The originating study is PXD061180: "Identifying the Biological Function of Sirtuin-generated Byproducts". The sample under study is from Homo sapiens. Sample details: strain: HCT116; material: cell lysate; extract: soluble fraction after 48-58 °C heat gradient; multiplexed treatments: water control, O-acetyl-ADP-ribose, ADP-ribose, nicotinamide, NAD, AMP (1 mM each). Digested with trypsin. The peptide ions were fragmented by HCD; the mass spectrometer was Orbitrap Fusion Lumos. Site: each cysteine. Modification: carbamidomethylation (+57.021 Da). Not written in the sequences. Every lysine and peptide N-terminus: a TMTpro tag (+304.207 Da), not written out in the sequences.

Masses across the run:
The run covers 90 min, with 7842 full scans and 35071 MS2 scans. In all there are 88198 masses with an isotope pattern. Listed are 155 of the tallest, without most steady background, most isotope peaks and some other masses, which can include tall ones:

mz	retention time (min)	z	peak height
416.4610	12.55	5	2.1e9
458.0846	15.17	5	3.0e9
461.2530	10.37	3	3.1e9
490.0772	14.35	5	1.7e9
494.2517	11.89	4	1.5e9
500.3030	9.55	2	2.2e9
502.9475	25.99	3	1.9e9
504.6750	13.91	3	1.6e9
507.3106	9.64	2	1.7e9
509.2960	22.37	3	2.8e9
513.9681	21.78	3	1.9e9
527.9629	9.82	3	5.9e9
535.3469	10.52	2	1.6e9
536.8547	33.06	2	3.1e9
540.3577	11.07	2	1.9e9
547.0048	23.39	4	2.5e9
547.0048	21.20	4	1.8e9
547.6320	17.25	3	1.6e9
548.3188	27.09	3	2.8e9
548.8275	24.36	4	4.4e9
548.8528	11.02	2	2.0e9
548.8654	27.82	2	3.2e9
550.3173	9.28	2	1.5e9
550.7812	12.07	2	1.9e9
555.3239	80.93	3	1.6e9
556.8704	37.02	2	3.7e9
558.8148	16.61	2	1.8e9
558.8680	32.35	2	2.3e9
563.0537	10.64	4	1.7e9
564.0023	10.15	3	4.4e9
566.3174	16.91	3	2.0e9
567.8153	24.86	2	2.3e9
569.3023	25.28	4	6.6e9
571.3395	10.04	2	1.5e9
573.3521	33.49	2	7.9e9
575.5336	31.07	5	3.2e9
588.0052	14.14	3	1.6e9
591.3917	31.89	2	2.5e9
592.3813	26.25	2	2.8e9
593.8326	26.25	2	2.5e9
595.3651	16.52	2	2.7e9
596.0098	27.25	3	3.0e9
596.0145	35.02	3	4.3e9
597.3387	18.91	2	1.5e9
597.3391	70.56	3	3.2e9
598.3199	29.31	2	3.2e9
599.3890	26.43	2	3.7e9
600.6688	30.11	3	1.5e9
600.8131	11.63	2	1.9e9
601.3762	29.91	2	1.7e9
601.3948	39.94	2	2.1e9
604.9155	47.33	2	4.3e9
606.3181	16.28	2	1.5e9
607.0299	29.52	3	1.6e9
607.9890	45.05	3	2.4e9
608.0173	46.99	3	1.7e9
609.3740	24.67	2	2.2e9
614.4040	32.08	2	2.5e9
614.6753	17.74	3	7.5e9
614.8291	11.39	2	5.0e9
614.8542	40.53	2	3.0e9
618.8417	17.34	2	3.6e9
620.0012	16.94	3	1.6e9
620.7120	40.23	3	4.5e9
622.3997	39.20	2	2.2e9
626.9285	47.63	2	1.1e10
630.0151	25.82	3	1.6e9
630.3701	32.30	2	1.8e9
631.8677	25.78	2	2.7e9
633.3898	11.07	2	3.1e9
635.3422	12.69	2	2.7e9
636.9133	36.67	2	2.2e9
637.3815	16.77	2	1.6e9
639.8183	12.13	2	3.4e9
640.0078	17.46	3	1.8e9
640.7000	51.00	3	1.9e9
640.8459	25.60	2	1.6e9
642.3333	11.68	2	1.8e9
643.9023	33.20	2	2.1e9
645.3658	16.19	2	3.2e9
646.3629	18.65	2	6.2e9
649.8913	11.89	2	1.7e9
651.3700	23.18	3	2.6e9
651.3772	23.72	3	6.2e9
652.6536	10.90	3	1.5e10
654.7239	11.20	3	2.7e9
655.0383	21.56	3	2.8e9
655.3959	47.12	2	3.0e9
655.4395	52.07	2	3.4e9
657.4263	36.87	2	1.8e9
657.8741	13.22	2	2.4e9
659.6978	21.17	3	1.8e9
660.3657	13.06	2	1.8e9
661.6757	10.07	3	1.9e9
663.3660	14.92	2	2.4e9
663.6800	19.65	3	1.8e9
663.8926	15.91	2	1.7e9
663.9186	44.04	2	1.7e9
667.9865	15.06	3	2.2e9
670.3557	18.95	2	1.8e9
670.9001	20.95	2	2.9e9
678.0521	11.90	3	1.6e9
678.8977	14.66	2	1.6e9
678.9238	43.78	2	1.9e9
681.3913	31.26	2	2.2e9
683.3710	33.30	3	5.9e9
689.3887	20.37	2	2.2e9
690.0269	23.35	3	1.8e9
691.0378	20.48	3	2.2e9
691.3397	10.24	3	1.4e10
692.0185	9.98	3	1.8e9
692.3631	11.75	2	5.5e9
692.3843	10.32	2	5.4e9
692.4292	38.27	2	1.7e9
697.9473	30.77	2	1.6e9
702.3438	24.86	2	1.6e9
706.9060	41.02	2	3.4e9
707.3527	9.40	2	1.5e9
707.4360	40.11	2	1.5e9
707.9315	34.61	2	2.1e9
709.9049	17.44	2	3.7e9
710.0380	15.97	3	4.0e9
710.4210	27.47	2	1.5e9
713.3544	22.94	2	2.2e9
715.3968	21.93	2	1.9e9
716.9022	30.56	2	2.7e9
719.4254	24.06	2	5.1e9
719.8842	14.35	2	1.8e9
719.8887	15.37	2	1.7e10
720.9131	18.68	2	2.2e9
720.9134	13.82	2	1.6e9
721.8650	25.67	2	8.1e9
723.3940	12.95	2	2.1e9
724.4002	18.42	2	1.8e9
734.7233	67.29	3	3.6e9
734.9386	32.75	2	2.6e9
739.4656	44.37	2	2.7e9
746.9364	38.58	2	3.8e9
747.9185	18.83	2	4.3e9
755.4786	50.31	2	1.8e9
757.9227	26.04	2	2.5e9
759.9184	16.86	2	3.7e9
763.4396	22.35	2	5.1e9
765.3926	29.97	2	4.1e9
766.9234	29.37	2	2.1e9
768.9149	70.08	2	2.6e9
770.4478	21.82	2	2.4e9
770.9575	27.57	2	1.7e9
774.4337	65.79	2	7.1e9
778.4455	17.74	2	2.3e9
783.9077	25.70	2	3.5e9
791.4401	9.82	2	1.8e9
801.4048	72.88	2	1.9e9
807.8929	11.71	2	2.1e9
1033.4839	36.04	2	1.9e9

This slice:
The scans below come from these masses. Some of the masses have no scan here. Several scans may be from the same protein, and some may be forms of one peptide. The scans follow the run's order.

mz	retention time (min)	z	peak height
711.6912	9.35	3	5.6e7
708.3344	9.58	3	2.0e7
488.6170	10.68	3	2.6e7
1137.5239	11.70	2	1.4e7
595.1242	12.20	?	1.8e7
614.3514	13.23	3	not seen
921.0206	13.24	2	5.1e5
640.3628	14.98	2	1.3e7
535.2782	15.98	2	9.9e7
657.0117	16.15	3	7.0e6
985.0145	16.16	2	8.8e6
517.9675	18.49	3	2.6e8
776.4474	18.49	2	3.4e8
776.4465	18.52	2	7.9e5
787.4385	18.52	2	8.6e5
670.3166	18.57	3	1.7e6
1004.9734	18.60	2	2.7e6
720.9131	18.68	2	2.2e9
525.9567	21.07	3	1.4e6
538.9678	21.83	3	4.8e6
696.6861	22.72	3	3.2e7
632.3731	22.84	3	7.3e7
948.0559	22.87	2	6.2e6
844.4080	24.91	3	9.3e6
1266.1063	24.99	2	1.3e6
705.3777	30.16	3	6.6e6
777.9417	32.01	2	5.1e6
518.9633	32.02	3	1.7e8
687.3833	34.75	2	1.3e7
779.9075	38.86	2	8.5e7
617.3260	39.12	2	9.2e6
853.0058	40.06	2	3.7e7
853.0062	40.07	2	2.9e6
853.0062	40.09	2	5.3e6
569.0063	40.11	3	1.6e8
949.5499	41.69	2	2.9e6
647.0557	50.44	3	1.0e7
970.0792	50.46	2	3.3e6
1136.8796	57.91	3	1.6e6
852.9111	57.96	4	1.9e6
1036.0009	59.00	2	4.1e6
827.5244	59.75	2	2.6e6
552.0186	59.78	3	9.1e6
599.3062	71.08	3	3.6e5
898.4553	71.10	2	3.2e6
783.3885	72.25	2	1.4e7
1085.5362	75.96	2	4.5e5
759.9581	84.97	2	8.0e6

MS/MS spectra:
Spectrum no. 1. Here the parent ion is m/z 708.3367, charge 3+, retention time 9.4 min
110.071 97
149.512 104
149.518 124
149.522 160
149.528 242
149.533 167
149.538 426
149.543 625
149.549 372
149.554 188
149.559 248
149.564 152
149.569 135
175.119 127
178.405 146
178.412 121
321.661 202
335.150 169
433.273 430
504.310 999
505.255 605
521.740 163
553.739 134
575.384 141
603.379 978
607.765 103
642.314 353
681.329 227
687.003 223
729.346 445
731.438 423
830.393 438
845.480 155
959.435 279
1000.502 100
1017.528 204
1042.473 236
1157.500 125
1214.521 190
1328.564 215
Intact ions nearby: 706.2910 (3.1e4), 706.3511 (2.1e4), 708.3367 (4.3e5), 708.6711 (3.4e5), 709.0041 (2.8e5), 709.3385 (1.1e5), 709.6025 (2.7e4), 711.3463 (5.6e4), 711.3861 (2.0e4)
Potential peptides:
1. QAVQNGDM[+15.9949]ETSHGICR 99%
Protein: Importin-13 (IPO13, O94829)
Annotation:
| m/z | ion |
|---|---|
| 504.310 | b(2) |
| 603.379 | b(3) |
| 505.255 | y(4) |
| 729.346 | y(6) |
| 830.393 | y(7) |
| 433.273 | b(1) |
| 731.438 | b(4) |
| 642.314 | y(5) |
| 959.435 | y(8) |
| 1042.473 | y(9)-CH4SO |
| 687.003 | precursor-CH4SO+++ |
| 1328.564 | y(12)-CH4SO |
| 1017.528 | b(7) |
| 321.661 | y(5)++ |
| 1214.521 | y(11)-CH4SO |
| 335.150 | y(2) |
| 521.740 | y(9)-CH4SO++ |
| 845.480 | b(5) |
| 575.384 | a(3) |
| 553.739 | y(9)++ |
| 175.119 | y(1) |
| 1157.500 | y(10)-CH4SO |
| 1000.502 | b(7)-NH3 |
| 110.071 | Imm-H |

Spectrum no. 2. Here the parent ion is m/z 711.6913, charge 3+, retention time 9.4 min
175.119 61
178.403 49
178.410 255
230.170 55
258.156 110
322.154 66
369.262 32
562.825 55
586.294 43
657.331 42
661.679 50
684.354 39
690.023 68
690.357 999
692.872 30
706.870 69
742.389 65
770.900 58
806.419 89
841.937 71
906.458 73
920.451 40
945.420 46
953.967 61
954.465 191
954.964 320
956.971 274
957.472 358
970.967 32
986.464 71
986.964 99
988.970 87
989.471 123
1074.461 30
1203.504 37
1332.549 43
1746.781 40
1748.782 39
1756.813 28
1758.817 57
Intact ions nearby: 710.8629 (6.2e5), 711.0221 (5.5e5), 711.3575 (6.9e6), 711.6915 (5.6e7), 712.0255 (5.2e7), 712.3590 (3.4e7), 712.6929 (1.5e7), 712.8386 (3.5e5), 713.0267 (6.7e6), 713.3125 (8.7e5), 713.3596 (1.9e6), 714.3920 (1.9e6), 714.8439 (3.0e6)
Potential peptides:
1. KEEECQAGAAEM[+15.9949]R 99%
Protein: CDK5 regulatory subunit-associated protein 3 (CDK5RAP3, Q96JB5)
Annotation:
| m/z | ion |
|---|---|
| 690.357 | precursor-CH4SO+++ |
| 258.156 | y(2)-CH4SO |
| 806.419 | b(9)++ |
| 906.458 | b(11)++ |
| 841.937 | b(10)++ |
| 706.870 | b(6)++ |
| 322.154 | y(2) |
| 742.389 | b(7)++ |
| 175.119 | y(1) |
| 770.900 | b(8)++ |
| 562.825 | b(4)++ |
| 945.420 | y(9)-CH4SO |
| 586.294 | y(6)-CH4SO |
| 1332.549 | y(12)-CH4SO |
| 657.331 | y(7)-CH4SO |
| 1203.504 | y(11)-CH4SO |
| 970.967 | b(12)-H2O++ |
| 369.262 | b(1)++ |
| 1074.461 | y(10)-CH4SO |

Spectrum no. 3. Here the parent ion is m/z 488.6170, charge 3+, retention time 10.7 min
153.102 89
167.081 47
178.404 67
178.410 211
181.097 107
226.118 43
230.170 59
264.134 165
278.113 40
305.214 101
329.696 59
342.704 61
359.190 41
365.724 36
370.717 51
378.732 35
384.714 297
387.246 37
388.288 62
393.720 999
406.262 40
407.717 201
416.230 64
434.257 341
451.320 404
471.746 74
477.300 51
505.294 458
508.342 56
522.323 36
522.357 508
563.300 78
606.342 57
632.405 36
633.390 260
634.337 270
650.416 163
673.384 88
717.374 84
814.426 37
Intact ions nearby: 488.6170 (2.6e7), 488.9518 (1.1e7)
Potential peptides:
1. EAET[-18.0106]PQAK 90%
Protein: Nucleolar and coiled-body phosphoprotein 1 (NOLC1, Q14978)
Annotation:
| m/z | ion |
|---|---|
| 522.357 | y(2) |
| 505.294 | b(2) |
| 451.320 | y(1) |
| 434.257 | b(1) |
| 634.337 | b(3) |
| 633.390 | y(3)-NH3 |
| 650.416 | y(3) |
| 181.097 | int T[-18.0106]P |
| 305.214 | cleaved tag |
| 153.102 | int T[-18.0106]P-CO |
| 717.374 | b(4) |
| 606.342 | a(3) |
| 477.300 | a(2) |
| 226.118 | int PQ |
| 406.262 | a(1) |
| 814.426 | b(5) |
| 632.405 | y(3)-H2O |
| 365.724 | y(4)-NH3++ |

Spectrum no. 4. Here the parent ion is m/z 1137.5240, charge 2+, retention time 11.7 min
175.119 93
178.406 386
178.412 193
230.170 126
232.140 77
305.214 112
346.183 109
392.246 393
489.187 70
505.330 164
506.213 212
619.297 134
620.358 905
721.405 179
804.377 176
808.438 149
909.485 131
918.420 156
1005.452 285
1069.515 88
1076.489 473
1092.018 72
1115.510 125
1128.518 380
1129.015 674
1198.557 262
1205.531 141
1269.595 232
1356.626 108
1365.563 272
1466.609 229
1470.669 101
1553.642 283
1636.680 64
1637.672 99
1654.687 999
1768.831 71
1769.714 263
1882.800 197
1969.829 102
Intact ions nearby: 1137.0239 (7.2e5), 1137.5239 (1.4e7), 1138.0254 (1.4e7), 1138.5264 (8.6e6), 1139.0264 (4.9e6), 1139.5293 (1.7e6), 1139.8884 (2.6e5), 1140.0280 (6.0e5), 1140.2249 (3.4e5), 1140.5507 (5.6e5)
Potential peptides:
1. SLDTSTCEASNGQICNGR 99%
Protein: Integrin beta-1 (ITGB1, P05556)
Annotation:
| m/z | ion |
|---|---|
| 1654.687 | y(15) |
| 620.358 | b(3) |
| 1129.015 | precursor-NH3++ |
| 1076.489 | y(10) |
| 392.246 | b(1) |
| 1128.518 | precursor-H2O++ |
| 1005.452 | y(9) |
| 1553.642 | y(14) |
| 1365.563 | y(12) |
| 1769.714 | y(16) |
| 1198.557 | b(8) |
| 1269.595 | b(9) |
| 1466.609 | y(13) |
| 506.213 | y(4) |
| 1882.800 | y(17) |
| 721.405 | b(4) |
| 804.377 | y(7) |
| 505.330 | b(2) |
| 918.420 | y(8) |
| 808.438 | b(5) |
| 1205.531 | y(11) |
| 619.297 | y(5) |
| 909.485 | b(6) |
| 305.214 | cleaved tag |
| 346.183 | y(3) |
| 1356.626 | b(10) |
| 1470.669 | b(11) |
| 1637.672 | y(15)-NH3 |
| 175.119 | y(1) |
| 1069.515 | b(7) |
| 232.140 | y(2) |
| 1768.831 | b(14) |
| 489.187 | y(4)-NH3 |
| 1636.680 | y(15)-H2O |

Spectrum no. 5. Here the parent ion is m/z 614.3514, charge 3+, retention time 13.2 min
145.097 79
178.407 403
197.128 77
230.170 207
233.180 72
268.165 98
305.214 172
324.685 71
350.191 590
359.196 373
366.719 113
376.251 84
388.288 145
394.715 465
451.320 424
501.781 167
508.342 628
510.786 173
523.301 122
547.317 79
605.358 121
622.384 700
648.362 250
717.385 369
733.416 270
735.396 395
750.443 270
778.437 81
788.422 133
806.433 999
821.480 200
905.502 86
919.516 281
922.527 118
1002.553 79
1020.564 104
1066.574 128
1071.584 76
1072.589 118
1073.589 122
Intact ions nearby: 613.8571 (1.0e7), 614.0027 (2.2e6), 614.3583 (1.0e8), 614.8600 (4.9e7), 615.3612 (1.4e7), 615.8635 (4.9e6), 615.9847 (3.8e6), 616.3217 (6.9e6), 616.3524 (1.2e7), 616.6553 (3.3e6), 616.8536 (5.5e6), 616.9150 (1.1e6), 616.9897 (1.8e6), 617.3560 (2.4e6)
Potential peptides:
1. ANGTSALTAQNGK 99%
Protein: Nucleolar and coiled-body phosphoprotein 1 (NOLC1, Q14978)
Annotation:
| m/z | ion |
|---|---|
| 806.433 | b(6) |
| 622.384 | y(3) |
| 508.342 | y(2) |
| 451.320 | y(1) |
| 735.396 | b(5) |
| 717.385 | b(5)-H2O |
| 919.516 | b(7) |
| 733.416 | y(4)-NH3 |
| 750.443 | y(4) |
| 648.362 | b(4) |
| 821.480 | y(5) |
| 305.214 | cleaved tag |
| 788.422 | b(6)-H2O |
| 1073.589 | b(9)-H2O |
| 605.358 | y(3)-NH3 |
| 922.527 | y(6) |
| 1020.564 | b(8) |
| 905.502 | y(6)-NH3 |
| 376.251 | b(1) |
| 778.437 | a(6) |
| 547.317 | b(3) |
| 1002.553 | b(8)-H2O |

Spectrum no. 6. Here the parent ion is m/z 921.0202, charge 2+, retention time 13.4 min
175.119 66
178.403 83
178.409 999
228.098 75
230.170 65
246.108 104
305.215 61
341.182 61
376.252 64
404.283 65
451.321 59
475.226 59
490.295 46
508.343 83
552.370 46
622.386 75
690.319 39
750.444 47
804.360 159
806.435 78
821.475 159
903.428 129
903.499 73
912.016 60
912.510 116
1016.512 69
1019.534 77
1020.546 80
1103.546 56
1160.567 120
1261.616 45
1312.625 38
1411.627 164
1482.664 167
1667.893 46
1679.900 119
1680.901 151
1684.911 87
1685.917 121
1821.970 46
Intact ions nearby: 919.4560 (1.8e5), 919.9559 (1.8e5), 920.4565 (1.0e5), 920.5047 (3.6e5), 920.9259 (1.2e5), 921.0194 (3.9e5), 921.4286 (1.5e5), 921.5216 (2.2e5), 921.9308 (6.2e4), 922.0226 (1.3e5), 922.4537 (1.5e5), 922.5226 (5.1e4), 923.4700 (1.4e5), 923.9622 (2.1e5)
The same neutral mass as scan 5, at another charge and at about the same time. The peaks in common include scan 5's b(1), b(6), y(1), y(2), y(3), y(4) and y(5).
Potential peptides:
1. ANGTSALTAQNGK 99%
Protein: Nucleolar and coiled-body phosphoprotein 1 (NOLC1, Q14978)
Annotation:
| m/z | ion |
|---|---|
| 821.475 | y(5) |
| 912.510 | precursor-NH3++ |
| 246.108 | int GTS |
| 508.343 | y(2) |
| 806.435 | b(6) |
| 228.098 | int GTS-H2O |
| 622.386 | y(3) |
| 376.252 | b(1) |
| 305.215 | cleaved tag |
| 912.016 | precursor-H2O++ |
| 451.321 | y(1) |
| 750.444 | y(4) |
| 490.295 | b(2) |

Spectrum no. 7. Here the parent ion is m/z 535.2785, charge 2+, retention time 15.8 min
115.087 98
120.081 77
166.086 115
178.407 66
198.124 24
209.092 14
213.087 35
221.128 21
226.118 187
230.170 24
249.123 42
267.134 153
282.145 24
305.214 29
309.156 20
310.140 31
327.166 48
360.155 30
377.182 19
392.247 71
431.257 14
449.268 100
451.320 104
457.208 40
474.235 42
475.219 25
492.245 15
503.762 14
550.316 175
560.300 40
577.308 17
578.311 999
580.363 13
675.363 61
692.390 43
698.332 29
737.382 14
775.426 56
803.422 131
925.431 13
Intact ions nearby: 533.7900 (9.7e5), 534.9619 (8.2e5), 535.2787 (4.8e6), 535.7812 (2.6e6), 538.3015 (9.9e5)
Potential peptides:
1. SGEPQTF 99%
Protein: Integrin beta-1 (ITGB1, P05556)
Annotation:
| m/z | ion |
|---|---|
| 578.311 | b(3) |
| 226.118 | int PQ |
| 550.316 | a(3) |
| 267.134 | y(2) |
| 803.422 | b(5) |
| 166.086 | y(1) |
| 449.268 | b(2) |
| 120.081 | Imm-F |
| 392.247 | b(1) |
| 675.363 | b(4) |
| 775.426 | a(5) |
| 327.166 | int PQT |
| 474.235 | y(4)-H2O |
| 249.123 | y(2)-H2O |
| 560.300 | b(3)-H2O |
| 305.214 | cleaved tag |
| 475.219 | y(4)-NH3 |
| 198.124 | int PQ-CO |
| 309.156 | int PQT-H2O |
| 377.182 | y(3)-H2O |
| 492.245 | y(4) |
| 431.257 | b(2)-H2O |

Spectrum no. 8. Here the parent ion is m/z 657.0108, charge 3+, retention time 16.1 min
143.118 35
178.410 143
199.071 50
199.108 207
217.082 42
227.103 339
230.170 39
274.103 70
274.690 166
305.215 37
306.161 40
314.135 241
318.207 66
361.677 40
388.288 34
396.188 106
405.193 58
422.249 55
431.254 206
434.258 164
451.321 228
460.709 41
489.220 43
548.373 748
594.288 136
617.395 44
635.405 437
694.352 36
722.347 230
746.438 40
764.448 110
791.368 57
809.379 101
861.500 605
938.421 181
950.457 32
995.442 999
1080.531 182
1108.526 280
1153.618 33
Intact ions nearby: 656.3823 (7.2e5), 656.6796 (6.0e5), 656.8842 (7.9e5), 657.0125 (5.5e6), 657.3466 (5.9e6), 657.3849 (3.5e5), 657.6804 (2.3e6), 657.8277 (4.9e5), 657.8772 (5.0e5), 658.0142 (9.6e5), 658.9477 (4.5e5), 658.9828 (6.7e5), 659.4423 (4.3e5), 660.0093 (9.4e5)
Potential peptides:
1. ECQSEGIPESPK 99%
Protein: Integrin beta-1 (ITGB1, P05556)
Annotation:
| m/z | ion |
|---|---|
| 995.442 | b(6) |
| 548.373 | y(2) |
| 861.500 | y(5) |
| 635.405 | y(3) |
| 227.103 | int PE |
| 1108.526 | b(7) |
| 314.135 | int PES |
| 722.347 | b(3) |
| 451.321 | y(1) |
| 199.108 | int PE-CO |
| 431.254 | y(5)++ |
| 1080.531 | a(7) |
| 938.421 | b(5) |
| 274.690 | y(2)++ |
| 434.258 | b(1) |
| 594.288 | b(2) |
| 764.448 | y(4) |
| 809.379 | b(4) |
| 274.103 | int SEG |
| 318.207 | y(3)++ |
| 791.368 | b(4)-H2O |
| 422.249 | y(5)-H2O++ |
| 199.071 | int SE-H2O |
| 617.395 | y(3)-H2O |
| 217.082 | int SE |
| 746.438 | y(4)-H2O |
| 305.215 | cleaved tag |
| 694.352 | a(3) |

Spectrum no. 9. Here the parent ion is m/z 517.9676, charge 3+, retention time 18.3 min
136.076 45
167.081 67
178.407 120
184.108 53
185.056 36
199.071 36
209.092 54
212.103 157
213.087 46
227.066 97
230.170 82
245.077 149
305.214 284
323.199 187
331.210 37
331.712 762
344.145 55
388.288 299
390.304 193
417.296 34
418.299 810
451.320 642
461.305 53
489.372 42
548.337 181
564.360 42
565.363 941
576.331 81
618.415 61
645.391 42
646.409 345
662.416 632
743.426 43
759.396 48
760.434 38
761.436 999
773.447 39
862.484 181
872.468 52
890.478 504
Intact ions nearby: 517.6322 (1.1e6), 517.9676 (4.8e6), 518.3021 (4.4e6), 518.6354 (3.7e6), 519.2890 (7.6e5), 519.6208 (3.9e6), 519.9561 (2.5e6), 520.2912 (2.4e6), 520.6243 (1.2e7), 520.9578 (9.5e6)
Potential peptides:
1. IVEDEPNK 99%
Protein: Exportin-2 (CSE1L, P55060)
Annotation:
| m/z | ion |
|---|---|
| 761.436 | b(4) |
| 565.363 | y(2) |
| 418.299 | b(1) |
| 331.712 | y(3)++ |
| 451.320 | y(1) |
| 662.416 | y(3) |
| 890.478 | b(5) |
| 646.409 | b(3) |
| 305.214 | cleaved tag |
| 390.304 | a(1) |
| 323.199 | y(3)-NH3++ |
| 548.337 | y(2)-NH3 |
| 862.484 | a(5) |
| 212.103 | int PN |
| 245.077 | int ED |
| 227.066 | int ED-H2O |
| 618.415 | a(3) |
| 344.145 | int VED |
| 184.108 | int PN-CO |
| 872.468 | b(5)-H2O |
| 743.426 | b(4)-H2O |
| 645.391 | y(3)-NH3 |
| 489.372 | a(2) |
| 773.447 | y(4)-H2O |

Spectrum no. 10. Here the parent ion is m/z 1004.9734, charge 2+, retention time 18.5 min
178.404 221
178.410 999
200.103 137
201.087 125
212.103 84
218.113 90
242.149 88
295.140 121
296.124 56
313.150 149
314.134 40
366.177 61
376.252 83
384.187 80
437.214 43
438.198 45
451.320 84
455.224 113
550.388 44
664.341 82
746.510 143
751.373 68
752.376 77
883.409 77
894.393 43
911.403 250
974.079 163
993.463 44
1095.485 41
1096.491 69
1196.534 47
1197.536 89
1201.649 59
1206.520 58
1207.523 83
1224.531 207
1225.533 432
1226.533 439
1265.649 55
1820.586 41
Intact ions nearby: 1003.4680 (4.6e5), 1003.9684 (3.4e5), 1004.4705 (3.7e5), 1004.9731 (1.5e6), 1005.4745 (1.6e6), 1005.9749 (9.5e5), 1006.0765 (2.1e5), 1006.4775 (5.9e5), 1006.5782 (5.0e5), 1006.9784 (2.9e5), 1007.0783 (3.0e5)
Potential peptides:
1. ACQSCPSEPNTAALQA 90%
Protein: Importin-4 (IPO4, Q8TEX9)
Annotation:
| m/z | ion |
|---|---|
| 911.403 | b(5) |
| 1224.531 | b(8) |
| 313.150 | int PNT |
| 200.103 | y(2)-H2O |
| 201.087 | y(2)-NH3 |
| 295.140 | int PNT-H2O |
| 455.224 | int PNTAA |
| 218.113 | y(2) |
| 1207.523 | b(8)-H2O 13C |
| 376.252 | b(1) |
| 664.341 | b(3) |
| 384.187 | int PNTA |
| 883.409 | a(5) |
| 751.373 | b(4) |
| 1206.520 | b(8)-H2O |
| 296.124 | int PSE-H2O |
| 1196.534 | a(8) |
| 1095.485 | b(7) |
| 314.134 | int PSE |

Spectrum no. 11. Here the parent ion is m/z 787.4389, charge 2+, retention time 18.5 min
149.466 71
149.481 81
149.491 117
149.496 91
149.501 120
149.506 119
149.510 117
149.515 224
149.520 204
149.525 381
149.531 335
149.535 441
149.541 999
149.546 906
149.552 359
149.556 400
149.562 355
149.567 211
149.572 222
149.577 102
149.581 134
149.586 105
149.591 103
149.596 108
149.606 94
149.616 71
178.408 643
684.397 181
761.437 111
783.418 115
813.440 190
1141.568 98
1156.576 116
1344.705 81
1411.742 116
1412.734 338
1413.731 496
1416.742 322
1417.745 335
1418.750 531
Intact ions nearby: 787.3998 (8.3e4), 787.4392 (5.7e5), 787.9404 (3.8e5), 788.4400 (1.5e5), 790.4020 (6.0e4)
Potential peptides: no reliable match

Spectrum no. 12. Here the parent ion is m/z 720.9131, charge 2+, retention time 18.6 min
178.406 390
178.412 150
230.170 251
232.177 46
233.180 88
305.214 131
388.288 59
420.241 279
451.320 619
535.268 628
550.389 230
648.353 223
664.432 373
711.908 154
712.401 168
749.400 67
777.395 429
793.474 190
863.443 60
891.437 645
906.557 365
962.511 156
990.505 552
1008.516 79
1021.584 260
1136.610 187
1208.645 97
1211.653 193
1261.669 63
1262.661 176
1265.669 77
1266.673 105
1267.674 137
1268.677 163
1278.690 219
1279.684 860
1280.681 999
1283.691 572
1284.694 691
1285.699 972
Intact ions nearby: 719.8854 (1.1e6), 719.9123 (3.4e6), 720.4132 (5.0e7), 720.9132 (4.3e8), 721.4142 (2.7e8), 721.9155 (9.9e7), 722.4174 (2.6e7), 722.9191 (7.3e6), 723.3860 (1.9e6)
Potential peptides:
1. DDLENVK 99%
Protein: Integrin beta-1 (ITGB1, P05556)
Annotation:
| m/z | ion |
|---|---|
| 891.437 | b(5) |
| 535.268 | b(2) |
| 451.320 | y(1) |
| 990.505 | b(6) |
| 777.395 | b(4) |
| 664.432 | y(3) |
| 906.557 | y(5) |
| 420.241 | b(1) |
| 1021.584 | y(6) |
| 550.389 | y(2) |
| 648.353 | b(3) |
| 793.474 | y(4) |
| 712.401 | precursor-NH3++ |
| 962.511 | a(6) |
| 711.908 | precursor-H2O++ |
| 305.214 | cleaved tag |
| 749.400 | a(4) |
| 863.443 | a(5) |

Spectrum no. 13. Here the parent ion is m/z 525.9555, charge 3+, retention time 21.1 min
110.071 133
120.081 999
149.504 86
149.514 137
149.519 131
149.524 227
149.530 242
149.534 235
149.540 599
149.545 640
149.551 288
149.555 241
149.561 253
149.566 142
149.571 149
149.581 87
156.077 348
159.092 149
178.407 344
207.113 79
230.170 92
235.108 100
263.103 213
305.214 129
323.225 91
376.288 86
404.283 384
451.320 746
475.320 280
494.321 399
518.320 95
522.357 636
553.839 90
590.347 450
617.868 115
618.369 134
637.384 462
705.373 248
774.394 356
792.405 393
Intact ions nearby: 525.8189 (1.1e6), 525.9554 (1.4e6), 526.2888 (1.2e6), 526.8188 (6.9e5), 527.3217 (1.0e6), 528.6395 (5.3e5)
Potential peptides:
1. VADN[+0.9840]SFDAK 99%
Protein: Nucleolar and coiled-body phosphoprotein 1 (NOLC1, Q14978)
Annotation:
| m/z | ion |
|---|---|
| 120.081 | Imm-F |
| 451.320 | y(1) |
| 522.357 | y(2) |
| 637.384 | y(3) |
| 590.347 | b(3) |
| 792.405 | b(5) |
| 404.283 | b(1) |
| 774.394 | b(5)-H2O |
| 475.320 | b(2) |
| 705.373 | b(4) |
| 263.103 | int FD |
| 305.214 | cleaved tag |
| 235.108 | int SF |
| 376.288 | a(1) |
| 207.113 | int SF-CO |

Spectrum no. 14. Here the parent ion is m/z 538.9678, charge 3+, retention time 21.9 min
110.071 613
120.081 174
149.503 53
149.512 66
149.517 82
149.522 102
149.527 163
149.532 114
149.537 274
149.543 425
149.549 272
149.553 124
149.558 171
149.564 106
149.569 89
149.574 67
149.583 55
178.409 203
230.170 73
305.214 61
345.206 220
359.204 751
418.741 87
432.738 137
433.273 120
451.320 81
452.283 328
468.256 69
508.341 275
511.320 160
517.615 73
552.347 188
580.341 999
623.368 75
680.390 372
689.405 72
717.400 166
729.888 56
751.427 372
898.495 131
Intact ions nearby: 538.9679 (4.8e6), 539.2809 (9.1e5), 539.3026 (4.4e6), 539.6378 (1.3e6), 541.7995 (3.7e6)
Potential peptides:
1. AGFHFAGDGK 99%
Protein: Integrin beta-1 (ITGB1, P05556)
Annotation:
| m/z | ion |
|---|---|
| 580.341 | b(3) |
| 359.204 | b(4)++ |
| 110.071 | Imm-H |
| 680.390 | y(4) |
| 751.427 | y(5) |
| 508.341 | y(2) |
| 552.347 | a(3) |
| 120.081 | Imm-F |
| 717.400 | b(4) |
| 432.738 | b(5)++ |
| 898.495 | y(6) |
| 433.273 | b(2) |
| 451.320 | y(1) |
| 623.368 | y(3) |
| 689.405 | a(4) |
| 468.256 | b(6)++ |
| 305.214 | cleaved tag |

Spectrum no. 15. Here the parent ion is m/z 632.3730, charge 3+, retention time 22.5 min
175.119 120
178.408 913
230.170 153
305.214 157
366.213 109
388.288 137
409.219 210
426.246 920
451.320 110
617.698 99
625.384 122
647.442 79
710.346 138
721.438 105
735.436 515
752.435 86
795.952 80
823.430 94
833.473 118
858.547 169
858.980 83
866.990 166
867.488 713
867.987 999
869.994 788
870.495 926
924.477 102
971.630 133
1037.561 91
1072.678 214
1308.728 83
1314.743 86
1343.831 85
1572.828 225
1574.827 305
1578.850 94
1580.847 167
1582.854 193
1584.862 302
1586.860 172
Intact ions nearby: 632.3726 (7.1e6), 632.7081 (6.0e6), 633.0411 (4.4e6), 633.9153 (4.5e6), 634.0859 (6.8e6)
Potential peptides:
1. SCGTLTLKPPGR 99%
Protein: Importin-4 (IPO4, Q8TEX9)
Annotation:
| m/z | ion |
|---|---|
| 426.246 | y(4) |
| 735.436 | b(8)++ |
| 1072.678 | y(7) |
| 409.219 | y(4)-NH3 |
| 858.547 | y(5) |
| 305.214 | cleaved tag |
| 710.346 | b(4) |
| 971.630 | y(6) |
| 175.119 | y(1) |
| 924.477 | b(6) |
| 823.430 | b(5) |
| 1037.561 | b(7) |
| 752.435 | y(11)++ |
| 1343.831 | y(10) |
| 647.442 | int TLK |

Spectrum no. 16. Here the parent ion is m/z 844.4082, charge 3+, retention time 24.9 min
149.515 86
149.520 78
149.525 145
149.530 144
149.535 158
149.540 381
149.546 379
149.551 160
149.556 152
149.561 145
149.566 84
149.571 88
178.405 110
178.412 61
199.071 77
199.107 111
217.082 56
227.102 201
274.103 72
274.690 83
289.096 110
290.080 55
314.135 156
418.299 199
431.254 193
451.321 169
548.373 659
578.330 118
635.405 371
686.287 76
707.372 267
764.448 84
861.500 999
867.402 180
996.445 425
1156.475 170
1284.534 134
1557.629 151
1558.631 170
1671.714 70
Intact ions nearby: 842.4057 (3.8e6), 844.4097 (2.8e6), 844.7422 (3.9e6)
Compared with scan 8, the neutral mass is about 562.19 Da heavier. Recurring here: that scan's y(1), y(2), y(2)++, y(3), y(4), y(5) and y(5)++. Shifted by that mass: that scan's b(1) to 996.445 (b(5) here), b(2) to 1156.475 (b(6) here), b(3) to 1284.534 (b(7) here), b(6) to 1557.629 (b(10) here).
Potential peptides:
1. ICECECQSEGIPESPK 99%
Protein: Integrin beta-1 (ITGB1, P05556)
Annotation:
| m/z | ion |
|---|---|
| 861.500 | y(5) |
| 548.373 | y(2) |
| 996.445 | b(5) |
| 635.405 | y(3) |
| 707.372 | b(3) |
| 227.102 | int PE |
| 418.299 | b(1) |
| 431.254 | y(5)++ |
| 867.402 | b(4) |
| 1156.475 | b(6) |
| 1558.631 | b(10) 13C |
| 451.321 | y(1) |
| 314.135 | int PES |
| 1557.629 | b(10) |
| 1284.534 | b(7) |
| 578.330 | b(2) |
| 199.107 | int PE-CO |
| 289.096 | int CQ |
| 764.448 | y(4) |
| 274.690 | y(2)++ |
| 199.071 | int SE-H2O |
| 274.103 | int SEG |
| 217.082 | int SE |
| 290.080 | int CE |

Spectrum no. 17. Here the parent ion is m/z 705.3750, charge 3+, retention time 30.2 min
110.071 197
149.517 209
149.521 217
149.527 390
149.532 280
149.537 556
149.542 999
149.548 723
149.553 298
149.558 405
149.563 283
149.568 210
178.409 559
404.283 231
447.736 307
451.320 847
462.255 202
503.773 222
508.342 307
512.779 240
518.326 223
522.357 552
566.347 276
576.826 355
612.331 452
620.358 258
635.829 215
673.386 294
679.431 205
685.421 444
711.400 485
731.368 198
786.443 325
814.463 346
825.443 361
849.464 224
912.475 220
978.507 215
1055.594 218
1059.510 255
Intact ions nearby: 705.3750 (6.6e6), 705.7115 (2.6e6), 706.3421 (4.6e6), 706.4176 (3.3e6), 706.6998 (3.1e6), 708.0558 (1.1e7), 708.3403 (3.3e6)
Potential peptides:
1. SGYVNSM[+15.9949]LQEYAK 99%
Protein: Exportin-2 (CSE1L, P55060)
Annotation:
| m/z | ion |
|---|---|
| 451.320 | y(1) |
| 522.357 | y(2) |
| 711.400 | b(4) |
| 612.331 | b(3) |
| 685.421 | y(3) |
| 825.443 | b(5) |
| 814.463 | y(4) |
| 1059.510 | b(7) |
| 912.475 | b(6) |

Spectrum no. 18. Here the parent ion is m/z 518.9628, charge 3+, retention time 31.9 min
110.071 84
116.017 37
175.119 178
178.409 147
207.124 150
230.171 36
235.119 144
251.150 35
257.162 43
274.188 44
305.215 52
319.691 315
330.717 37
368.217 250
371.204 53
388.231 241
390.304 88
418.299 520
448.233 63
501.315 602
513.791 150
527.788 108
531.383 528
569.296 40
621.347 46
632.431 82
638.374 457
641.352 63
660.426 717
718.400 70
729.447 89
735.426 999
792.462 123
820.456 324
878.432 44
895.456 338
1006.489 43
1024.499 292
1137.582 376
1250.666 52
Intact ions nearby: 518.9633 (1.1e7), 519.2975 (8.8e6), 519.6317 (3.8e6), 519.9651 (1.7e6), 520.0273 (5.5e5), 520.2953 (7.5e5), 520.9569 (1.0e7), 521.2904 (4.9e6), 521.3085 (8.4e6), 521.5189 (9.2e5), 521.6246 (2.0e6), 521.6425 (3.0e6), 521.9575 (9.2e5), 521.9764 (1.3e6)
Potential peptides:
1. LLECPHLNVR 99%
Protein: Importin-4 (IPO4, Q8TEX9)
Annotation:
| m/z | ion |
|---|---|
| 735.426 | y(6) |
| 660.426 | b(3) |
| 501.315 | y(4) |
| 531.383 | b(2) |
| 418.299 | b(1) |
| 638.374 | y(5) |
| 1137.582 | y(9) |
| 895.456 | y(7) |
| 820.456 | b(4) |
| 319.691 | y(5)++ |
| 1024.499 | y(8) |
| 368.217 | y(6)++ |
| 388.231 | y(3) |
| 175.119 | y(1) |
| 207.124 | int PH-CO |
| 235.119 | int PH |
| 792.462 | a(4) |
| 527.788 | b(6)++ |
| 390.304 | a(1) |
| 110.071 | Imm-H |
| 632.431 | a(3) |
| 718.400 | y(6)-NH3 |
| 641.352 | b(8)++ |
| 448.233 | y(7)++ |
| 371.204 | y(3)-NH3 |
| 305.215 | cleaved tag |
| 621.347 | y(5)-NH3 |
| 878.432 | y(7)-NH3 |
| 274.188 | y(2) |
| 257.162 | y(2)-NH3 |
| 1006.489 | y(8)-H2O |
| 569.296 | y(9)++ |
| 251.150 | int HL |

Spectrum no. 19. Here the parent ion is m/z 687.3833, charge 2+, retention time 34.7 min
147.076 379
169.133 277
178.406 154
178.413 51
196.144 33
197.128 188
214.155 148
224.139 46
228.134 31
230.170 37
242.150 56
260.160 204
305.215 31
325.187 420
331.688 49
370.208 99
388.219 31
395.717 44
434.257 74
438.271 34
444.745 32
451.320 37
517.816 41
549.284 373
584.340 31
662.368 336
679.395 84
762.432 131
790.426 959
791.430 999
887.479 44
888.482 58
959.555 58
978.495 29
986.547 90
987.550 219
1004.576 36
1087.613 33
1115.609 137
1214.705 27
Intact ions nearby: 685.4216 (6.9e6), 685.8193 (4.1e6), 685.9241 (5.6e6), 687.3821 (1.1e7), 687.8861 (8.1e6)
Potential peptides:
1. EDLQPVQIQ 99%
Protein: Importin-4 (IPO4, Q8TEX9)
Annotation:
| m/z | ion |
|---|---|
| 790.426 | b(4) |
| 325.187 | int QPV |
| 147.076 | y(1) |
| 549.284 | b(2) |
| 662.368 | b(3) |
| 169.133 | int PV-CO |
| 260.160 | y(2) |
| 197.128 | int PV |
| 762.432 | a(4) |
| 370.208 | y(3)-H2O |
| 986.547 | b(6) |
| 434.257 | b(1) |
| 242.150 | y(2)-H2O |
| 887.479 | b(5) |
| 438.271 | int LQPV |
| 305.215 | cleaved tag |
| 584.340 | y(5) |
| 388.219 | y(3) |
| 228.134 | int VQ |

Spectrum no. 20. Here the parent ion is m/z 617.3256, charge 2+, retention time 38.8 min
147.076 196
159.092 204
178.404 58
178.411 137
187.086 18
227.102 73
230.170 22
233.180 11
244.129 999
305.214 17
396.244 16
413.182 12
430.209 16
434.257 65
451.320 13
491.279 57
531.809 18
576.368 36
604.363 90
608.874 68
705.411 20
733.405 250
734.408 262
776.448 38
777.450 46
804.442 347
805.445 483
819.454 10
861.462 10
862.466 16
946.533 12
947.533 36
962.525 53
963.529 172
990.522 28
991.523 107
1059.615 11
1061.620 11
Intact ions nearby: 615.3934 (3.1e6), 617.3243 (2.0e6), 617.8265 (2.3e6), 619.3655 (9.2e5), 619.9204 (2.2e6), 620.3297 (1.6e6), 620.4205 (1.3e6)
Potential peptides:
1. EGLEAWPQ 99%
Protein: Importin-4 (IPO4, Q8TEX9)
Annotation:
| m/z | ion |
|---|---|
| 244.129 | y(2) |
| 804.442 | b(5) |
| 733.405 | b(4) |
| 159.092 | Imm-W |
| 147.076 | y(1) |
| 604.363 | b(3) |
| 227.102 | y(2)-NH3 |
| 434.257 | b(1) |
| 491.279 | b(2) |
| 962.525 | a(6) |
| 776.448 | a(5) |
| 576.368 | a(3) |
| 990.522 | b(6) |
| 705.411 | a(4) |
| 305.214 | cleaved tag |
| 430.209 | y(3) |
| 413.182 | y(3)-NH3 |

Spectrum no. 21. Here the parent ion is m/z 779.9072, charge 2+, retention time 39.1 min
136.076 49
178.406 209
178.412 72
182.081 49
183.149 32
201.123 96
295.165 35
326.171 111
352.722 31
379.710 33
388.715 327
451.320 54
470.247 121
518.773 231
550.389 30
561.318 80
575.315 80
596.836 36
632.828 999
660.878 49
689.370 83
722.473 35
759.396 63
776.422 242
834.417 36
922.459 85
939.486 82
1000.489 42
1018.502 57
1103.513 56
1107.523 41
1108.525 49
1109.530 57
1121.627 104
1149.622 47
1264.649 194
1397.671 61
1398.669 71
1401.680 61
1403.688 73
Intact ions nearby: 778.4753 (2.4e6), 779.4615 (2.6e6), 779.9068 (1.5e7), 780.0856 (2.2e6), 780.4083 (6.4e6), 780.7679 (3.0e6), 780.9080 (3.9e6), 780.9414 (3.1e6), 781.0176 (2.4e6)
Potential peptides:
1. RAEDYPIDLY 99%
Protein: Integrin beta-1 (ITGB1, P05556)
Annotation:
| m/z | ion |
|---|---|
| 632.828 | b(8)++ |
| 776.422 | b(4) |
| 518.773 | b(6)++ |
| 1264.649 | b(8) |
| 470.247 | b(5)++ |
| 326.171 | int PID |
| 1121.627 | a(7) |
| 922.459 | b(5)-NH3 |
| 689.370 | b(9)++ |
| 939.486 | b(5) |
| 575.315 | b(7)++ |
| 759.396 | b(4)-NH3 |
| 136.076 | Imm-Y |
| 182.081 | y(1) |
| 1149.622 | b(7) |
| 295.165 | y(2) |

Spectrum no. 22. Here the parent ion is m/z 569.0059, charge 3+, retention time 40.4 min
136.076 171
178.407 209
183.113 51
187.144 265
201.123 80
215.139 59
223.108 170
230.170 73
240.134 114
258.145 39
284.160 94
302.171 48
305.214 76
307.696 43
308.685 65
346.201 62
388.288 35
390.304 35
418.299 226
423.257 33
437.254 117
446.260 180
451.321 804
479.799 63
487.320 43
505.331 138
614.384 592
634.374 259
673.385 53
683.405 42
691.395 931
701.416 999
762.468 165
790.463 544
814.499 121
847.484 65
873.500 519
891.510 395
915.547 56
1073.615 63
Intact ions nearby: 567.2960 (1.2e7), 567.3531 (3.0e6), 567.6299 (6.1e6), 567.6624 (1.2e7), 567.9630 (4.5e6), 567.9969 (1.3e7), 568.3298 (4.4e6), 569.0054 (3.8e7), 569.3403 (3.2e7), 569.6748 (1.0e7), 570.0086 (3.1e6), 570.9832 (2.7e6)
Potential peptides:
1. LSEGVTISYK 99%
Protein: Integrin beta-1 (ITGB1, P05556)
Annotation:
| m/z | ion |
|---|---|
| 701.416 | y(3) |
| 691.395 | b(4) |
| 451.321 | y(1) |
| 614.384 | y(2) |
| 790.463 | b(5) |
| 873.500 | b(6)-H2O |
| 891.510 | b(6) |
| 187.144 | int TI-CO |
| 634.374 | b(3) |
| 418.299 | b(1) |
| 136.076 | Imm-Y |
| 762.468 | a(5) |
| 505.331 | b(2) |
| 814.499 | y(4) |
| 240.134 | int GVT-H2O |
| 284.160 | int TIS-H2O |
| 201.123 | int VT |
| 305.214 | cleaved tag |
| 1073.615 | b(8)-H2O |
| 215.139 | int TI |
| 915.547 | y(5) |
| 673.385 | b(4)-H2O |
| 183.113 | int VT-H2O |
| 302.171 | int TIS |
| 307.696 | y(2)++ |
| 487.320 | b(2)-H2O |
| 683.405 | y(3)-H2O |
| 258.145 | int GVT |
| 390.304 | a(1) |

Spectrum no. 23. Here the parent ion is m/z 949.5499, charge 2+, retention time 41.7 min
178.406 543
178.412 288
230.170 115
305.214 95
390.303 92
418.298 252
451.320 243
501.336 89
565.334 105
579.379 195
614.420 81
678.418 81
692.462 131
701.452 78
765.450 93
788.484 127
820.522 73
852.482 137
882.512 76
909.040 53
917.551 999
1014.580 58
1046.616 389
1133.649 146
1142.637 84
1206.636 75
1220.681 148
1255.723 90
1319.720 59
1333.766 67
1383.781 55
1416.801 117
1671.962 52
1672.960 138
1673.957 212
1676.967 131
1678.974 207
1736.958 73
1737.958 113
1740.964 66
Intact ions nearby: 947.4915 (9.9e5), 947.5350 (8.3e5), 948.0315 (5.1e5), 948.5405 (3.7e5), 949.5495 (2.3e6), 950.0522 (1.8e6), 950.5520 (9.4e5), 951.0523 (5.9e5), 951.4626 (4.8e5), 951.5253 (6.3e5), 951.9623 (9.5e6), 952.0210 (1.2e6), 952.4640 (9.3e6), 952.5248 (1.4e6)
Potential peptides:
1. LM[+15.9949]LSSPEQIQK 99%
Protein: Exportin-2 (CSE1L, P55060)
Annotation:
| m/z | ion |
|---|---|
| 917.551 | precursor-CH4SO++ |
| 1046.616 | y(6) |
| 418.298 | b(1) |
| 451.320 | y(1) |
| 579.379 | y(2) |
| 1220.681 | y(8) |
| 1133.649 | y(7) |
| 852.482 | b(5) |
| 692.462 | y(3) |
| 788.484 | b(5)-CH4SO |
| 1416.801 | y(10)-CH4SO |
| 565.334 | b(2) |
| 305.214 | cleaved tag |
| 765.450 | b(4) |
| 390.303 | a(1) |
| 1255.723 | b(9)-CH4SO |
| 501.336 | b(2)-CH4SO |
| 1142.637 | b(8)-CH4SO |
| 614.420 | b(3)-CH4SO |
| 678.418 | b(3) |
| 701.452 | b(4)-CH4SO |
| 1206.636 | b(8) |
| 820.522 | y(4) |
| 1333.766 | y(9) |
| 1319.720 | b(9) |
| 1014.580 | b(7)-CH4SO |
| 1383.781 | b(10)-CH4SO |

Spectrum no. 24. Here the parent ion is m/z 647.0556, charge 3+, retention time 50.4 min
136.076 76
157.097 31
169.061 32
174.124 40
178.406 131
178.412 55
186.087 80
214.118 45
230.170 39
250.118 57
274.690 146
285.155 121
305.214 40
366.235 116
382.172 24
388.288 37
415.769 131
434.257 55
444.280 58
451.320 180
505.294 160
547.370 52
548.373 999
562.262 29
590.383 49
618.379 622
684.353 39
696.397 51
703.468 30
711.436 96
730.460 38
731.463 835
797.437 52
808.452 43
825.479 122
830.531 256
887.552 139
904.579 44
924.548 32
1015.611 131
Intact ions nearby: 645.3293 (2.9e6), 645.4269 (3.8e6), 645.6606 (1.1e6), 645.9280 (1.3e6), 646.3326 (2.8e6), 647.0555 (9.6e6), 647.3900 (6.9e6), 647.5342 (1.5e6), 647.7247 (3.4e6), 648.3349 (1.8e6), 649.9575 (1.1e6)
Potential peptides:
1. EAIIVGQVNYPK 99%
Protein: Myocardin-related transcription factor A (MRTFA, Q969V6)
Annotation:
| m/z | ion |
|---|---|
| 548.373 | y(2) |
| 731.463 | b(4) |
| 618.379 | b(3) |
| 830.531 | b(5) |
| 451.320 | y(1) |
| 505.294 | b(2) |
| 274.690 | y(2)++ |
| 887.552 | b(6) |
| 1015.611 | b(7) |
| 825.479 | y(4) |
| 285.155 | int VGQ |
| 711.436 | y(3) |
| 186.087 | int GQ |
| 136.076 | Imm-Y |
| 434.257 | b(1) |
| 590.383 | a(3) |
| 214.118 | int VN |
| 808.452 | y(4)-NH3 |
| 305.214 | cleaved tag |
| 924.548 | y(5) |
| 157.097 | int VG |
| 703.468 | a(4) |

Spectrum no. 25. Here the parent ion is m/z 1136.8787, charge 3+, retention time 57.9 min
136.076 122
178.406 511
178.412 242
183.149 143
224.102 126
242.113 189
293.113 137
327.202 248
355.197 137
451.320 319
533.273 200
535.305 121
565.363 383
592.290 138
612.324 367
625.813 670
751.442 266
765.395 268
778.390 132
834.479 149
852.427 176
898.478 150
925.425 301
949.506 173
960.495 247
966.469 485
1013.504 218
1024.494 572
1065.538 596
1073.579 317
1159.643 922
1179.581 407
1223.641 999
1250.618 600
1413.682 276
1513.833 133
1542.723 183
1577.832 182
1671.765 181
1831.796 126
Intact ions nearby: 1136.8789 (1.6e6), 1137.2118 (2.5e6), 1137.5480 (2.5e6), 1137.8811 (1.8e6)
Potential peptides:
1. TETESNVNAYEECPSGIPIDM[+15.9949]WNK 99%
Protein: Protein FAM204A (FAM204A, Q9H8W3)
Annotation:
| m/z | ion |
|---|---|
| 1223.641 | y(7) |
| 1159.643 | y(7)-CH4SO |
| 1250.618 | b(9) |
| 1065.538 | b(7) |
| 966.469 | b(6) |
| 1179.581 | b(8) |
| 565.363 | y(2) |
| 612.324 | y(7)++ |
| 451.320 | y(1) |
| 1413.682 | b(10) |
| 765.395 | b(4) |
| 751.442 | y(3) |
| 1013.504 | y(5) |
| 242.113 | int PSG |
| 1542.723 | b(11) |
| 1577.832 | y(11) |
| 1671.765 | b(12) |
| 852.427 | b(5) |
| 949.506 | y(5)-CH4SO |
| 898.478 | y(4) |
| 834.479 | y(4)-CH4SO |
| 355.197 | int PSGI |
| 293.113 | int YE |
| 1513.833 | y(11)-CH4SO |
| 224.102 | int PSG-H2O |
| 1831.796 | b(13) |
| 136.076 | Imm-Y |
| 535.305 | b(2) |

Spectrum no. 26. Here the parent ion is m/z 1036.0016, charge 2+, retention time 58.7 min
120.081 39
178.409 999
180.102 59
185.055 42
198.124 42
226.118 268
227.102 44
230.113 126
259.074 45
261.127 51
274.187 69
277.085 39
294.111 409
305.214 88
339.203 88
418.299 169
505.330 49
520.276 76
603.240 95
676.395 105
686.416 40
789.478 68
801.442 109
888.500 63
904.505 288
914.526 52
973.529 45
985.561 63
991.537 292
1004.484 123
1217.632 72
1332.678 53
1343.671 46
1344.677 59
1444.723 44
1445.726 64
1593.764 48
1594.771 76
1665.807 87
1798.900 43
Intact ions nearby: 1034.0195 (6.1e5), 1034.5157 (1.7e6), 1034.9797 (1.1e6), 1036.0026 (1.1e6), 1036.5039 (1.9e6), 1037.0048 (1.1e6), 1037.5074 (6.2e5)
Potential peptides:
1. ISGNLDSPEGGFDAIM[+15.9949]Q 99%
Protein: Integrin beta-1 (ITGB1, P05556)
Annotation:
| m/z | ion |
|---|---|
| 294.111 | y(2) |
| 991.537 | b(7) |
| 904.505 | b(6) |
| 418.299 | b(1) |
| 230.113 | y(2)-CH4SO |
| 676.395 | b(4) |
| 603.240 | int PEGGFD |
| 305.214 | cleaved tag |
| 1594.771 | b(13) 13C |
| 1217.632 | b(9) |
| 789.478 | b(5) |
| 505.330 | b(2) |
| 1593.764 | b(13) |
| 973.529 | b(7)-H2O |
| 120.081 | Imm-F |
| 277.085 | y(2)-NH3 |

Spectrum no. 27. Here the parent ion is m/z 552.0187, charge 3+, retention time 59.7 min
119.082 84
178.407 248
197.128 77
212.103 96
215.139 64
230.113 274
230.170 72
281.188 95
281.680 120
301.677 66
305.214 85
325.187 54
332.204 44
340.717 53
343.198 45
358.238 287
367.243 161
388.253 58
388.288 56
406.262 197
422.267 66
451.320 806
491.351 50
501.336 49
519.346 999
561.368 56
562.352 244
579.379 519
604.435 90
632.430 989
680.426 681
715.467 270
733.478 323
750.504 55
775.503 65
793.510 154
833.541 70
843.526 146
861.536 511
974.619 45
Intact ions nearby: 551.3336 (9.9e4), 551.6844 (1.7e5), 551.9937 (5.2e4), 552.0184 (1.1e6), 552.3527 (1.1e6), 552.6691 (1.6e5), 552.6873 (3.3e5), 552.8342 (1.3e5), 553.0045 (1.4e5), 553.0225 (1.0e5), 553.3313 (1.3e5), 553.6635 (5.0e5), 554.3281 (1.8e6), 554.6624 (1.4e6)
Potential peptides:
1. TLITQLTQK 99%
Protein: Exportin-2 (CSE1L, P55060)
Annotation:
| m/z | ion |
|---|---|
| 519.346 | b(2) |
| 632.430 | b(3) |
| 451.320 | y(1) |
| 680.426 | y(3) |
| 579.379 | y(2) |
| 861.536 | b(5) |
| 733.478 | b(4) |
| 230.113 | int TQ |
| 715.467 | b(4)-H2O |
| 562.352 | y(2)-NH3 |
| 406.262 | b(1) |
| 793.510 | y(4) |
| 843.526 | b(5)-H2O |
| 281.680 | y(2)-NH3++ |
| 212.103 | int TQ-H2O |
| 604.435 | a(3) |
| 305.214 | cleaved tag |
| 197.128 | int IT-H2O |
| 833.541 | a(5) |
| 775.503 | y(4)-H2O |
| 215.139 | int IT |
| 388.253 | y(4)-H2O++ |
| 561.368 | y(2)-H2O |
| 325.187 | int ITQ-H2O |
| 340.717 | y(3)++ |
| 491.351 | a(2) |
| 501.336 | b(2)-H2O |
| 343.198 | int ITQ |
| 974.619 | b(6) |
| 332.204 | y(3)-NH3++ |

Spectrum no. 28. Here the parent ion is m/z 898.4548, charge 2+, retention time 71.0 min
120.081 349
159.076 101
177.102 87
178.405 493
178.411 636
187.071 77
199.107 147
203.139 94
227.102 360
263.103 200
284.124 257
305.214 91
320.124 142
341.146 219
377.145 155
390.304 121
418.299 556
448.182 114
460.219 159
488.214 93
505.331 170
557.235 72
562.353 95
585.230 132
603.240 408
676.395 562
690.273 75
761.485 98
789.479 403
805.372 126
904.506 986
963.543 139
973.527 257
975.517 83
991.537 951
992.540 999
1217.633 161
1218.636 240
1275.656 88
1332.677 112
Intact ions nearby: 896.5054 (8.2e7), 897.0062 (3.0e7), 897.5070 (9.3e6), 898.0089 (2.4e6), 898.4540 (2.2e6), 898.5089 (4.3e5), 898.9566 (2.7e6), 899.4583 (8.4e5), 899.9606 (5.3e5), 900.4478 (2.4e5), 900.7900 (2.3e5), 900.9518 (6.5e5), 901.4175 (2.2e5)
Against scan 26, this peptide measures about 275.09 Da lighter. Shared peaks include scan 26's b(1), b(2), b(4), b(5), b(6), b(7) and b(9).
Potential peptides:
1. ISGNLDSPEGGFDAI 99%
Protein: Integrin beta-1 (ITGB1, P05556)
Annotation:
| m/z | ion |
|---|---|
| 992.540 | b(7) 13C |
| 904.506 | b(6) |
| 991.537 | b(7) |
| 676.395 | b(4) |
| 418.299 | b(1) |
| 603.240 | int PEGGFD |
| 789.479 | b(5) |
| 227.102 | int PE |
| 120.081 | Imm-F |
| 284.124 | int PEG |
| 973.527 | b(7)-H2O |
| 1218.636 | b(9) 13C |
| 341.146 | int PEGG |
| 263.103 | int FD |
| 505.331 | b(2) |
| 1217.633 | b(9) |
| 377.145 | int GGFD |
| 199.107 | int PE-CO |
| 320.124 | int GFD |
| 963.543 | a(7) |
| 805.372 | y(8) |
| 390.304 | a(1) |
| 159.076 | int EG-CO |
| 761.485 | a(5) |
| 562.353 | b(3) |
| 203.139 | y(2) |
| 488.214 | int PEGGF |
| 305.214 | cleaved tag |
| 187.071 | int EG |

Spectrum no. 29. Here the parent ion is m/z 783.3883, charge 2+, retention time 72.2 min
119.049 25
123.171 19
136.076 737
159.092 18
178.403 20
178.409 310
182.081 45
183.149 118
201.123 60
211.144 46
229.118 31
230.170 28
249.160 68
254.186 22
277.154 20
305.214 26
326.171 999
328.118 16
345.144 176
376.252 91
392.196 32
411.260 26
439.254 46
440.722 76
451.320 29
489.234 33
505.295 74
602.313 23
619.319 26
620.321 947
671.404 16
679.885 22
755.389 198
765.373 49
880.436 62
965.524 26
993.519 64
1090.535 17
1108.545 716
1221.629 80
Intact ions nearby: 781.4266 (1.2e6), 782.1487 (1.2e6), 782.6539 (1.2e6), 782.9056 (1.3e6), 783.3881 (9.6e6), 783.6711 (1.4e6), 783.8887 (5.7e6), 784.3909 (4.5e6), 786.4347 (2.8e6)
Potential peptides:
1. AEDYPIDLYY 99%
Protein: Integrin beta-1 (ITGB1, P05556)
Annotation:
| m/z | ion |
|---|---|
| 326.171 | int PID |
| 620.321 | b(3) |
| 136.076 | Imm-Y |
| 1108.545 | b(7) |
| 345.144 | y(2) |
| 183.149 | int PI-CO |
| 376.252 | b(1) |
| 1221.629 | b(8) |
| 505.295 | b(2) |
| 249.160 | int LY-CO |
| 993.519 | b(6) |
| 880.436 | b(5) |
| 201.123 | int ID-CO |
| 765.373 | b(4)-H2O |
| 439.254 | int PIDL |
| 211.144 | int PI |
| 182.081 | y(1) |
| 489.234 | int DYPI |
| 229.118 | int ID |
| 965.524 | a(6) |
| 305.214 | cleaved tag |
| 602.313 | b(3)-H2O |
| 277.154 | int LY |
| 1090.535 | b(7)-H2O |

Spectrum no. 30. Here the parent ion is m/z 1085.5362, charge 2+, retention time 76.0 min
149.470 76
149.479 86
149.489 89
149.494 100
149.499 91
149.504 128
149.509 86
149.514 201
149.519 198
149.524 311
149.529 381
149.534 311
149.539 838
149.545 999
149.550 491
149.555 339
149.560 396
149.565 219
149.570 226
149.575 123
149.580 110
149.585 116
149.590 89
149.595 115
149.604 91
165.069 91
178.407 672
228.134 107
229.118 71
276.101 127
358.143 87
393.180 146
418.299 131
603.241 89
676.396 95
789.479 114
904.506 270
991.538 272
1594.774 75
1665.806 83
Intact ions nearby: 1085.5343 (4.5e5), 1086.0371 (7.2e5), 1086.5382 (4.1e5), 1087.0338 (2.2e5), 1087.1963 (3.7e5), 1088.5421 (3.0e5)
Relative to scan 26, the neutral mass is about 99.07 Da heavier. Shared peaks include scan 26's b(1), b(4), b(5), b(6) and b(7). Moved by the same mass: that scan's y(2) to 393.180 (y(3) here).
Potential peptides:
1. ISGNLDSPEGGFDAIM[+15.9949]QV 90%
Protein: Integrin beta-1 (ITGB1, P05556)
Annotation:
| m/z | ion |
|---|---|
| 991.538 | b(7) |
| 904.506 | b(6) |
| 393.180 | y(3) |
| 418.299 | b(1) |
| 789.479 | b(5) |
| 228.134 | y(2)-H2O |
| 676.396 | b(4) |
| 229.118 | y(2)-NH3 |

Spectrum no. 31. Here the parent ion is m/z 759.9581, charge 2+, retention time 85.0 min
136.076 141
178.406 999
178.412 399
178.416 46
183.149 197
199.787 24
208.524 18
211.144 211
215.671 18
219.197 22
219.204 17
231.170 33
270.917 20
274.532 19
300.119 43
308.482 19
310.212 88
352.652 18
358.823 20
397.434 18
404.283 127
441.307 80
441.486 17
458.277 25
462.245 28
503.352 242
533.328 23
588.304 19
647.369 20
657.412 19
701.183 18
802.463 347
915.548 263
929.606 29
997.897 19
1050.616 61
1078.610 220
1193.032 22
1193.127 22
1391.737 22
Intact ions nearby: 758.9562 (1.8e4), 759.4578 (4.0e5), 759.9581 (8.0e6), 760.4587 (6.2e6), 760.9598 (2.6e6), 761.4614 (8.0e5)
Potential peptides:
1. VVPSDLYPLVL 99%
Protein: Nucleolar and coiled-body phosphoprotein 1 (NOLC1, Q14978)
Annotation:
| m/z | ion |
|---|---|
| 802.463 | b(5) |
| 915.548 | b(6) |
| 503.352 | b(2) |
| 1078.610 | b(7) |
| 136.076 | Imm-Y |
| 404.283 | b(1) |
| 310.212 | int PLV |
| 441.307 | y(4) |
| 1050.616 | a(7) |
| 300.119 | int PSD |
| 231.170 | y(2) |

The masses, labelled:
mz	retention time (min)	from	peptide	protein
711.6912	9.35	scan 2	KEEECQAGAAEM[+15.9949]R	CDK5RAP3
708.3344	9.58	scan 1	QAVQNGDM[+15.9949]ETSHGICR	IPO13
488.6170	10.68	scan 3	EAET[-18.0106]PQAK	NOLC1
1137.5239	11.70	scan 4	SLDTSTCEASNGQICNGR	ITGB1
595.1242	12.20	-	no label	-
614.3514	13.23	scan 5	ANGTSALTAQNGK	NOLC1
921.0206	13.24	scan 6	ANGTSALTAQNGK	NOLC1
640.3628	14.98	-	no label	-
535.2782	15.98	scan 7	SGEPQTF	ITGB1
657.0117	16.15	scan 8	ECQSEGIPESPK	ITGB1
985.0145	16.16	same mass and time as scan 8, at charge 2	ECQSEGIPESPK	ITGB1
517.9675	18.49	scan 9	IVEDEPNK	CSE1L
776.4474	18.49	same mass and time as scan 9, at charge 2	IVEDEPNK	CSE1L
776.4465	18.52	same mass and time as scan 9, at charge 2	IVEDEPNK	CSE1L
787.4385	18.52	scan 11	no label	-
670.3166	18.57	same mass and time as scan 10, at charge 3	ACQSCPSEPNTAALQA	IPO4
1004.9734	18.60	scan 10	ACQSCPSEPNTAALQA	IPO4
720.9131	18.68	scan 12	DDLENVK	ITGB1
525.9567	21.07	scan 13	VADN[+0.9840]SFDAK	NOLC1
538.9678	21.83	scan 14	AGFHFAGDGK	ITGB1
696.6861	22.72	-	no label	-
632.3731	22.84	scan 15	SCGTLTLKPPGR	IPO4
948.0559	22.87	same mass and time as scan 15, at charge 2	SCGTLTLKPPGR	IPO4
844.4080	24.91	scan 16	ICECECQSEGIPESPK	ITGB1
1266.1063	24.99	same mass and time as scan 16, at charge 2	ICECECQSEGIPESPK	ITGB1
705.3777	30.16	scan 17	SGYVNSM[+15.9949]LQEYAK	CSE1L
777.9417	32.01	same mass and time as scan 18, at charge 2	LLECPHLNVR	IPO4
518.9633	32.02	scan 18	LLECPHLNVR	IPO4
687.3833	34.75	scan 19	EDLQPVQIQ	IPO4
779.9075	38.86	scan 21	RAEDYPIDLY	ITGB1
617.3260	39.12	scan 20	EGLEAWPQ	IPO4
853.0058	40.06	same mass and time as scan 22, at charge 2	LSEGVTISYK	ITGB1
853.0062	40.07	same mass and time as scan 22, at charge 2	LSEGVTISYK	ITGB1
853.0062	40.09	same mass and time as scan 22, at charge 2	LSEGVTISYK	ITGB1
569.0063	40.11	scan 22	LSEGVTISYK	ITGB1
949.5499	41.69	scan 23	LM[+15.9949]LSSPEQIQK	CSE1L
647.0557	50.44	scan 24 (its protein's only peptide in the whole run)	EAIIVGQVNYPK	MRTFA (rests on one peptide)
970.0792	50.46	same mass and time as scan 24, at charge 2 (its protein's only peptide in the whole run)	EAIIVGQVNYPK	MRTFA (rests on one peptide)
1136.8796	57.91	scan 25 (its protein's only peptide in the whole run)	TETESNVNAYEECPSGIPIDM[+15.9949]WNK	FAM204A (rests on one peptide)
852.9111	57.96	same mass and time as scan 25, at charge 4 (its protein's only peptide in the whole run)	TETESNVNAYEECPSGIPIDM[+15.9949]WNK	FAM204A (rests on one peptide)
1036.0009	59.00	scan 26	ISGNLDSPEGGFDAIM[+15.9949]Q	ITGB1
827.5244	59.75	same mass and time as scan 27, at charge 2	TLITQLTQK	CSE1L
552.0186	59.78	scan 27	TLITQLTQK	CSE1L
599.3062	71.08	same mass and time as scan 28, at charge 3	ISGNLDSPEGGFDAI	ITGB1
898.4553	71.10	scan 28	ISGNLDSPEGGFDAI	ITGB1
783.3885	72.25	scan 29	AEDYPIDLYY	ITGB1
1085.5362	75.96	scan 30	ISGNLDSPEGGFDAIM[+15.9949]QV	ITGB1
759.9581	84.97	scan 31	VVPSDLYPLVL	NOLC1

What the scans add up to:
- Scans 3, 5, 6, 13 and 31: 4 peptides of Nucleolar and coiled-body phosphoprotein 1 (NOLC1, Q14978). These scans cover residues 9-19, 546-558, 594-601 and 639-647 of its 699 residues.
- Scans 4, 7, 8, 12, 14, 16, 21, 22, 26, 28, 29 and 30: 12 peptides of Integrin beta-1 (ITGB1, P05556). These scans cover residues 125-131, 137-147, 157-163, 241-258, 280-289, 389-398, 461-476 and 593-610 of its 798 residues.
- Scans 9, 17, 23 and 27: 4 peptides of Exportin-2 (CSE1L, P55060). These scans cover residues 76-83, 99-109, 406-418 and 593-601 of its 971 residues.
- Scans 10, 15, 18, 19 and 20: 5 peptides of Importin-4 (IPO4, Q8TEX9). These scans cover residues 111-118, 535-543, 705-714, 731-746 and 781-792 of its 1081 residues.